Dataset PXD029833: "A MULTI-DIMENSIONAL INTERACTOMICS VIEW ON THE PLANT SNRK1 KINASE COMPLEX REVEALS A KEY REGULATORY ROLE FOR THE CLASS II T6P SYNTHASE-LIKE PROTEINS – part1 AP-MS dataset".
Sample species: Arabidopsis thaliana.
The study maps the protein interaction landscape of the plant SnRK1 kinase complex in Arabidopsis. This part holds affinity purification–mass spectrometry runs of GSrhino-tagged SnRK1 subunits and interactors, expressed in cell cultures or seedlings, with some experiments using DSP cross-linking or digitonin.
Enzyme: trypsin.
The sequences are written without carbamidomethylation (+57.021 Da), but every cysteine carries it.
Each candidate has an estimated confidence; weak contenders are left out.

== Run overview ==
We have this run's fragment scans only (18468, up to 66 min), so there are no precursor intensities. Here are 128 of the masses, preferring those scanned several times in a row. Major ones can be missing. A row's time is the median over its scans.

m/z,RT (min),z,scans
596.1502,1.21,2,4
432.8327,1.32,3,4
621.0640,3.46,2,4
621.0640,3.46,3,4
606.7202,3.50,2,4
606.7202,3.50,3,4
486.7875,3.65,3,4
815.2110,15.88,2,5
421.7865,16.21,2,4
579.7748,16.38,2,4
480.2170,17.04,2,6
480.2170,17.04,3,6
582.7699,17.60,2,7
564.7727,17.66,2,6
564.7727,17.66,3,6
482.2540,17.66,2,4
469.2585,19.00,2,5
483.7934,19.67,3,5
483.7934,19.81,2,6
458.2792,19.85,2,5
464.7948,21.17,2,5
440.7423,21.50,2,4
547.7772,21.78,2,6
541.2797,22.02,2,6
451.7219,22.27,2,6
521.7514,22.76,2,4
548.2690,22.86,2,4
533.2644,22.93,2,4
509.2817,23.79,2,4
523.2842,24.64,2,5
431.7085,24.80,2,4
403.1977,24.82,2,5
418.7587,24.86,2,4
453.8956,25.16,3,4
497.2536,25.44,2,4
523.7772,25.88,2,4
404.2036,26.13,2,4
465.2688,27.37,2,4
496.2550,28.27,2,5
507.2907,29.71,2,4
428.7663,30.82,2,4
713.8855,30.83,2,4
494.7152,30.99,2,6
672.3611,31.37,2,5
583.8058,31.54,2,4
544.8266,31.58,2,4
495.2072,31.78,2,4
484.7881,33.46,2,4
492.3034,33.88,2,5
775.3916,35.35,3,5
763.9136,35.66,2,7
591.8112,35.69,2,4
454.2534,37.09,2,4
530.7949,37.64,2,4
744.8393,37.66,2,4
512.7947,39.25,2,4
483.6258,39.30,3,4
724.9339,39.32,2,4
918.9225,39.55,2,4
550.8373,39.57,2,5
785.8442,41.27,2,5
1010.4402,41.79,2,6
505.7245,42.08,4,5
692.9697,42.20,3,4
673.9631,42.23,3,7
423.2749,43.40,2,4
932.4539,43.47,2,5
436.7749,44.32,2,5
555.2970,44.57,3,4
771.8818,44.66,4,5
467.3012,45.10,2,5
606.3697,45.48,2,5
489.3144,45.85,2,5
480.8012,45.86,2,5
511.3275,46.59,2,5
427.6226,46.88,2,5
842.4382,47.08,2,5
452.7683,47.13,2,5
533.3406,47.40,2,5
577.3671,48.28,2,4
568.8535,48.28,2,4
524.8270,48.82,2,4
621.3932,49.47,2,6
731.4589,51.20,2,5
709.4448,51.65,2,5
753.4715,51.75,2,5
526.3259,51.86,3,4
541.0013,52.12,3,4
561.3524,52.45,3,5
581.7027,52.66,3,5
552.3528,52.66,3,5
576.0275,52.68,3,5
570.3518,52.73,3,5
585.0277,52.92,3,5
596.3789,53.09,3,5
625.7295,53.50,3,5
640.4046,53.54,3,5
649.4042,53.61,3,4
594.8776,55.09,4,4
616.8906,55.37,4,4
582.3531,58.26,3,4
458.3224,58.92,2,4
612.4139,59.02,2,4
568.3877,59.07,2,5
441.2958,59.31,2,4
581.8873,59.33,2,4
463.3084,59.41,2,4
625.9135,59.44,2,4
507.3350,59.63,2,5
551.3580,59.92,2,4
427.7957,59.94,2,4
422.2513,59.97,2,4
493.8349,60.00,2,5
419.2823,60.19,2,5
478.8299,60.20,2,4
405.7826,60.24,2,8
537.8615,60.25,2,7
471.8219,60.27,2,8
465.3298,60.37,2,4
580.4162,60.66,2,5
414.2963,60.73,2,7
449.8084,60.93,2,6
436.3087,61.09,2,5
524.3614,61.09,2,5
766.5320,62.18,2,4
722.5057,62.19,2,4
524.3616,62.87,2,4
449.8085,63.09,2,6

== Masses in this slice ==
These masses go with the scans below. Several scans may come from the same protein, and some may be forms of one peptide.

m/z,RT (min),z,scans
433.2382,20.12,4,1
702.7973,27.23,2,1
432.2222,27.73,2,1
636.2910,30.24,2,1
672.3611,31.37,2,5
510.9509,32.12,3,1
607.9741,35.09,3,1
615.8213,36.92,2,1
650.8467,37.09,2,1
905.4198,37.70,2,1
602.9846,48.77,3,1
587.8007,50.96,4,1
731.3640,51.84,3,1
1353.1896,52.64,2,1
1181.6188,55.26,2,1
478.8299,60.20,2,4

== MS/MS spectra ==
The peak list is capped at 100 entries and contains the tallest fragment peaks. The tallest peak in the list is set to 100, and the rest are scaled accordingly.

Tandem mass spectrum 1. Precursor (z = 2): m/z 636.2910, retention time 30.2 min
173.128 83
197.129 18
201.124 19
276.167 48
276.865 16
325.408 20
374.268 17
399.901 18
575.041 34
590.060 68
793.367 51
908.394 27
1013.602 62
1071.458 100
ID: SIYDDSSLDTR
Probability: 0.90
Fragment ions: 173.128 is a2 | 201.124 is b2 | 276.167 is y2 | 793.367 is y7 | 908.394 is y8 | 1071.458 is y9

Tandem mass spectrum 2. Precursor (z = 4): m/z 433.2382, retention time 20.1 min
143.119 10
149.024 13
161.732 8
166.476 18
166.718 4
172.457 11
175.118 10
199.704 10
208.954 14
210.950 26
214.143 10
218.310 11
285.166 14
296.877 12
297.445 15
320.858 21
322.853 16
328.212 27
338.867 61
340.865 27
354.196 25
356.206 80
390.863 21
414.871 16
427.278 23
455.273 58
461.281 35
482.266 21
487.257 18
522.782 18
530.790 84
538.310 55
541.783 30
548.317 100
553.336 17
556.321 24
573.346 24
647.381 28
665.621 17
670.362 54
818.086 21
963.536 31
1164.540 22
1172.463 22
ID: RQAVTNPTNTVSGTKR
Probability: 0.99
Fragment ions: 175.118 is y1 | 285.166 is b2 | 328.212 is a3 | 354.196 is y10^3 | 356.206 is b3 | 427.278 is a4 | 455.273 is b4 | 461.281 is y4 | 482.266 is y9^2 | 530.790 is y10^2 | 538.310 is b5-H2O | 548.317 is y5 | 556.321 is b5 | 647.381 is y6 | 670.362 is b6 | 963.536 is y9

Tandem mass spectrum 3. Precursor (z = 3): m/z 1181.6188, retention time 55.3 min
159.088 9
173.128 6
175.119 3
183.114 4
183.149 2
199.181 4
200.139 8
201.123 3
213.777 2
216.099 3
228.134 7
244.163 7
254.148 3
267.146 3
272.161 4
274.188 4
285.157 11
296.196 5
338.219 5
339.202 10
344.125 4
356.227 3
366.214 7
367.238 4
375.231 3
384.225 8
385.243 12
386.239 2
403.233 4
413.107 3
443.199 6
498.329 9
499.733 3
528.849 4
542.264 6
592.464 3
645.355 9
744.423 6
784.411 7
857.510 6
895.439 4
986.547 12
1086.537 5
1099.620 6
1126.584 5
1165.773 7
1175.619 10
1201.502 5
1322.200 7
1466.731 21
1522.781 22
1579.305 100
ID: LLSALICEYLDWAQLNHTLIVYQPESNLPK selected as M+1
Probability: 0.55
Fragment ions: 173.128 is int LS-CO | 183.114 is int LS-H2O | 199.181 is a2 | 200.139 is int LN-CO | 201.123 is int LS | 228.134 is int LN | 244.163 is y2 | 254.148 is int LSA-H2O | 272.161 is int LSA | 296.196 is b3-H2O | 367.238 is b4-H2O | 385.243 is b4 | 498.329 is b5 | 784.411 is y7 | 895.439 is y8-NH3 | 1175.619 is prec-NH3^3 | 1522.781 is y25^2 | 1579.305 is y26^2

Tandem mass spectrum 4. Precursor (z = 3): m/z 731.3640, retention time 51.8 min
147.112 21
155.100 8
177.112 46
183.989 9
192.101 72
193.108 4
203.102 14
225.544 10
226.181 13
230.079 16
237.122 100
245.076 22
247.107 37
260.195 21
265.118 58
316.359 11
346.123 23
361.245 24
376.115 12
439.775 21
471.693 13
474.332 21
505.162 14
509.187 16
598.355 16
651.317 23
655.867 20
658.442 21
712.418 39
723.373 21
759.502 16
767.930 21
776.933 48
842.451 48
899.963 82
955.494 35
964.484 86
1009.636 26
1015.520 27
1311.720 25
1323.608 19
ID: YTEDMELDDAIHTAILTLK
Probability: 0.99
Fragment ions: 147.112 is y1 | 237.122 is a2 | 245.076 is int ED | 247.107 is b2-H2O | 260.195 is y2 | 265.118 is b2 | 346.123 is int TED | 361.245 is y3 | 376.115 is int EDM | 439.775 is y8-H2O^2 | 474.332 is y4 | 505.162 is int EDME | 509.187 is b4 | 598.355 is y11^2 | 655.867 is y12^2 | 658.442 is y6 | 712.418 is y13^2 | 759.502 is y7 | 767.930 is y14-H2O^2 | 776.933 is y14^2 | 842.451 is y15^2 | 899.963 is y16^2 | 964.484 is y17^2 | 1009.636 is y9

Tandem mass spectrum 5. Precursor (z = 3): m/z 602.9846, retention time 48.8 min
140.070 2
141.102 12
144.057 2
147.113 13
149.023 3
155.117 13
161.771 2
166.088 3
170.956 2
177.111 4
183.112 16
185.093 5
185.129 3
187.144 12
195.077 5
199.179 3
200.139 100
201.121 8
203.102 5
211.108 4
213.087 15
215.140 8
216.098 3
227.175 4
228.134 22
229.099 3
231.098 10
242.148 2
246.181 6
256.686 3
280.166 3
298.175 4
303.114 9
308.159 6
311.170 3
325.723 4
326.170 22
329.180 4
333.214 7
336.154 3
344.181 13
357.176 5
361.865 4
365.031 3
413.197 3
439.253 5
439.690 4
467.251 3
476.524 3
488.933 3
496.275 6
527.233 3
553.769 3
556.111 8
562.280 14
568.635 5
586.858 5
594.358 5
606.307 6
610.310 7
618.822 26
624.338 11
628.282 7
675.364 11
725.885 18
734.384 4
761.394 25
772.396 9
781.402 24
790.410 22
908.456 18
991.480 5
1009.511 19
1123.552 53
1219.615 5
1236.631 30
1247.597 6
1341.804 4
ID: no peptide assigned

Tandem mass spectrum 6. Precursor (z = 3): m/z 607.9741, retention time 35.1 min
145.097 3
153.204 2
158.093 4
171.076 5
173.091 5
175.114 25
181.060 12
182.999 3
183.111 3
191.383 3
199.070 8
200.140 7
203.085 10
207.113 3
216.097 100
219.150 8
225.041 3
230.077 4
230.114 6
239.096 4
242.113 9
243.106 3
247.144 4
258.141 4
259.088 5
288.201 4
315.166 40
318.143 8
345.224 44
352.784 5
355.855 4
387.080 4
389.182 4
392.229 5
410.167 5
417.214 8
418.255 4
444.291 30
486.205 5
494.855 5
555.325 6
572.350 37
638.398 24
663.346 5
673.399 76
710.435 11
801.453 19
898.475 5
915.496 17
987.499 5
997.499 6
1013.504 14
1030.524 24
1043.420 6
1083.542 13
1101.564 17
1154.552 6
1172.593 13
ID: SQVFSTAADNQTQVGIR
Probability: 0.99
Fragment ions: 145.097 is int TA-CO | 158.093 is y1-NH3 | 173.091 is int TA | 199.070 is b2-NH3 | 216.097 is b2 | 219.150 is int VF-CO | 230.077 is int DN | 230.114 is int QT | 243.106 is int NQ | 247.144 is int VF | 288.201 is y2 | 315.166 is b3 | 345.224 is y3 | 392.229 is y7-H2O^2 | 444.291 is y4 | 555.325 is y5-NH3 | 572.350 is y5 | 673.399 is y6 | 801.453 is y7 | 898.475 is y8-NH3 | 915.496 is y8 | 1013.504 is y9-NH3 | 1030.524 is y9 | 1083.542 is y10-H2O | 1101.564 is y10 | 1172.593 is y11

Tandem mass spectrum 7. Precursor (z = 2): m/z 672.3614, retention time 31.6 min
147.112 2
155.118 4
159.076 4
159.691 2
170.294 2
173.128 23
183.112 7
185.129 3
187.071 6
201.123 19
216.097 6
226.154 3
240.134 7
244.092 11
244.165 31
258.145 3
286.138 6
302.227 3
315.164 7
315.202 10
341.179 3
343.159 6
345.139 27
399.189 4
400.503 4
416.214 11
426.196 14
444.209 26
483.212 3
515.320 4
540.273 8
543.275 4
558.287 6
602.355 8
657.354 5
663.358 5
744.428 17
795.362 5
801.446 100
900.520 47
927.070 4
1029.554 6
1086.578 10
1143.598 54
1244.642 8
ID: VTGGEVGAASSLAPK
Probability: 0.99
Fragment ions: 147.112 is y1 | 159.076 is int TG | 173.128 is a2 | 183.112 is b2-H2O | 185.129 is int LA | 187.071 is int GE | 201.123 is b2 | 216.097 is int TGG | 226.154 is y2-H2O | 240.134 is b3-H2O | 244.092 is int GGE | 244.165 is y2 | 258.145 is b3 | 286.138 is int GEV | 315.164 is b4 | 315.202 is y3 | 343.159 is int GGEV | 345.139 is int TGGE | 416.214 is a5 | 426.196 is b5-H2O | 444.209 is b5 | 515.320 is y5 | 543.275 is b6 | 602.355 is y6 | 663.358 is prec-H2O^2 | 744.428 is y8 | 801.446 is y9 | 900.520 is y10 | 1029.554 is y11 | 1086.578 is y12 | 1143.598 is y13 | 1244.642 is y14

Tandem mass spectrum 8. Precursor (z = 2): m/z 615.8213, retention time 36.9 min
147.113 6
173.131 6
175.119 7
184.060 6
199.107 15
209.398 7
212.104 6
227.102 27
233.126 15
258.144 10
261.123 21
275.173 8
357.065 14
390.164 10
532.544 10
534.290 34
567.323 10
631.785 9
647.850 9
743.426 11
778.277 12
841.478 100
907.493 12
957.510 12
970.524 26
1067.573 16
ID: YPEPNELLQK
Probability: 0.99
Fragment ions: 147.113 is y1 | 199.107 is int PE-CO | 212.104 is int PN | 227.102 is int PE | 233.126 is a2 | 258.144 is y2-NH3 | 261.123 is b2 | 275.173 is y2 | 390.164 is b3 | 534.290 is y9^2 | 841.478 is y7 | 970.524 is y8 | 1067.573 is y9

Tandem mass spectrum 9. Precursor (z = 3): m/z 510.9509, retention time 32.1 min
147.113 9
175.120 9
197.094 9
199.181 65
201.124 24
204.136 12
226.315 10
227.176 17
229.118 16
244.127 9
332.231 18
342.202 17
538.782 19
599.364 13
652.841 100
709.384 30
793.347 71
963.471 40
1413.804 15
ID: ILDIISEKDGDKGK
Probability: 0.99
Fragment ions: 147.113 is y1 | 199.181 is a2 | 201.124 is int IS | 204.136 is y2 | 227.176 is b2 | 229.118 is int LD | 244.127 is y5-NH3^2 | 332.231 is y3 | 342.202 is b3 | 538.782 is y10^2 | 652.841 is y12^2 | 709.384 is y13^2 | 963.471 is y9

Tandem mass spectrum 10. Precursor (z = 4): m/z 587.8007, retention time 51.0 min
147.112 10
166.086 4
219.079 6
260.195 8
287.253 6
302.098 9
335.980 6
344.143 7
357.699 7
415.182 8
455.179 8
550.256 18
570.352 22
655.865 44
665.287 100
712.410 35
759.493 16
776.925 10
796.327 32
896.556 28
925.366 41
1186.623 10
Compared with scan 4, this peptide measures about 156.10 Da heavier. Shared peaks include that scan's y1, y2, y7, y12^2, y13^2 and y14^2. Shifted by that mass: that scan's b4 to 665.287 (b5 here).
ID: RYTEDMELDDAIHTAILTLK
Probability: 0.90
Fragment ions: 147.112 is y1 | 260.195 is y2 | 302.098 is int DDA | 344.143 is int LDD | 415.182 is int LDDA | 550.256 is b4 | 655.865 is y12^2 | 665.287 is b5 | 712.410 is y13^2 | 759.493 is y7 | 776.925 is y14^2 | 796.327 is b6 | 896.556 is y8 | 925.366 is b7

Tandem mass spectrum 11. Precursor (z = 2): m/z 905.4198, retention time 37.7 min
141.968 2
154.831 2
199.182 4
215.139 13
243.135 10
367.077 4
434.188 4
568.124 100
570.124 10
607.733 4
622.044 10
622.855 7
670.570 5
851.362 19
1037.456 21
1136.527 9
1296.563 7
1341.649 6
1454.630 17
ID: EILGTCVSVGCTVDGKD
Probability: 0.90
Fragment ions: 215.139 is a2 | 243.135 is b2 | 434.188 is y4 | 851.362 is y8 | 1037.456 is y10 | 1136.527 is y11 | 1296.563 is y12 | 1454.630 is y14

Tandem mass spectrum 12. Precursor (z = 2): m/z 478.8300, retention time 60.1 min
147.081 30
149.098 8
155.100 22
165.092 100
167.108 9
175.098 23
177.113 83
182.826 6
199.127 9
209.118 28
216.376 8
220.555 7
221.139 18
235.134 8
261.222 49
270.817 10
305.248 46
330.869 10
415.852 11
ID: unassigned

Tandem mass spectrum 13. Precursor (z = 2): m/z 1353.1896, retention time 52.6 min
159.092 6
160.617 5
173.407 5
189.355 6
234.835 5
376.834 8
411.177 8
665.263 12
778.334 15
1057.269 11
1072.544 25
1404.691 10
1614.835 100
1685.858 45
ID: SDEFWLIQAPLGQFPEIEENTLK selected as M+1
Probability: 0.90
Fragment ions: 159.092 is imm W | 778.334 is b6 | 1072.544 is y9 | 1404.691 is y12 | 1614.835 is y14 | 1685.858 is y15

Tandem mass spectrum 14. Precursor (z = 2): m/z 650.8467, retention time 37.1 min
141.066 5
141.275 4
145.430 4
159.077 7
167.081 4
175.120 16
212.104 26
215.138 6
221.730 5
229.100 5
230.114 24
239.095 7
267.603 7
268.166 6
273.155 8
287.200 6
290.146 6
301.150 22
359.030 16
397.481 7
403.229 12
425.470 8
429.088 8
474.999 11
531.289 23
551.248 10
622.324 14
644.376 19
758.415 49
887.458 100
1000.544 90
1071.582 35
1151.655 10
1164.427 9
ID: ASAALENLQLDR
Probability: 0.99
Fragment ions: 141.066 is b2-H2O | 159.077 is b2 | 175.120 is y1 | 212.104 is b3-H2O | 230.114 is b3 | 273.155 is a4 | 290.146 is y2 | 301.150 is b4 | 403.229 is y3 | 531.289 is y4 | 644.376 is y5 | 758.415 is y6 | 887.458 is y7 | 1000.544 is y8 | 1071.582 is y9

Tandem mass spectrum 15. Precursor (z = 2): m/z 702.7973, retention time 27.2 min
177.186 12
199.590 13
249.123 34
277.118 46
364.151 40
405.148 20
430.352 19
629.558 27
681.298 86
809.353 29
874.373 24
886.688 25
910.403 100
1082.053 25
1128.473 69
ID: FESMTQGMGSSSR
Probability: 0.90
Fragment ions: 249.123 is a2 | 277.118 is b2 | 364.151 is b3 | 681.298 is y7 | 809.353 is y8 | 910.403 is y9 | 1128.473 is y11

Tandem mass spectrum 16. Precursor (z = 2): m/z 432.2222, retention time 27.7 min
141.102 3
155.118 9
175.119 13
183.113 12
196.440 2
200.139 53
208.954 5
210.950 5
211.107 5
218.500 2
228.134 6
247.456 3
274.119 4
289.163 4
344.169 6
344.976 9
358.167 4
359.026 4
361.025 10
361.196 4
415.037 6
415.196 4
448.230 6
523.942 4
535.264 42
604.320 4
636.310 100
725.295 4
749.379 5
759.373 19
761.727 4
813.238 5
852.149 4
ID: NLTSSWR
Probability: 0.99
Fragment ions: 175.119 is y1 | 200.139 is a2 | 211.107 is b2-NH3 | 228.134 is b2 | 274.119 is int SW | 344.169 is y2-NH3 | 361.196 is y2 | 448.230 is y3 | 535.264 is y4 | 636.310 is y5

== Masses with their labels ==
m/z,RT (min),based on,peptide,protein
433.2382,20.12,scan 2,RQAVTNPTNTVSGTKR,HSP70-10
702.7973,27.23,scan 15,FESMTQGMGSSSR,TON1A
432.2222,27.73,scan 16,NLTSSWR,TON1A (or a close relative)
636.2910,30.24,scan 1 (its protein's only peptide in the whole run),SIYDDSSLDTR,PUX9 (rests on one peptide)
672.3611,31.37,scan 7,VTGGEVGAASSLAPK,RPL12A (or a close relative)
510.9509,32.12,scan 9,ILDIISEKDGDKGK,Uncharacterized protein AT4g08720 (Q9LDY3)
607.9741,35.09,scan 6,SQVFSTAADNQTQVGIR,HSP70-10
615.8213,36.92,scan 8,YPEPNELLQK,At5g64680
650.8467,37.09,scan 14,ASAALENLQLDR,TON1A
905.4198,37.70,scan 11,EILGTCVSVGCTVDGKD,RPL12A (or a close relative)
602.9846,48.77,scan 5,unassigned,-
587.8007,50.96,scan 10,RYTEDMELDDAIHTAILTLK,PAB1 (or a close relative)
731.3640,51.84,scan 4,YTEDMELDDAIHTAILTLK,PAB1 (or a close relative)
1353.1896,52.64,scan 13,SDEFWLIQAPLGQFPEIEENTLK selected as M+1,At5g64680
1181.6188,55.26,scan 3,LLSALICEYLDWAQLNHTLIVYQPESNLPK selected as M+1 (uncertain),"TON1A, if the peptide is right"
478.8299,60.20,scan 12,unassigned,-

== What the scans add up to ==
- Scans 2 and 6: 2 peptides of Heat shock 70 kDa protein 10, mitochondrial (HSP70-10, Q9LDZ0). These scans cover residues 111-126 and 472-488 of its 682 residues.
- Scans 4 and 10: 2 peptides of Proteasome subunit alpha type-2-A (PAB1, O23708). These scans cover residues 177-196 of its 235 residues. Each could also come from a close relative.
- Scans 7 and 11: 2 peptides of Large ribosomal subunit protein uL11z (RPL12A, P50883). These scans cover residues 17-31 and 132-148 of its 166 residues. Each could also come from a close relative.
- Scans 8 and 13: 2 peptides of Mediator-associated protein 2 (At5g64680, F4KF27). These scans cover residues 27-49 and 113-122 of its 211 residues.
- Scans 14, 15 and 16: 3 peptides of Protein TONNEAU 1a (TON1A, Q9FQ25). These scans cover residues 143-155, 226-237 and 241-247 of its 260 residues. 1 of the peptides could also come from a close relative. Scan 3 may belong here too.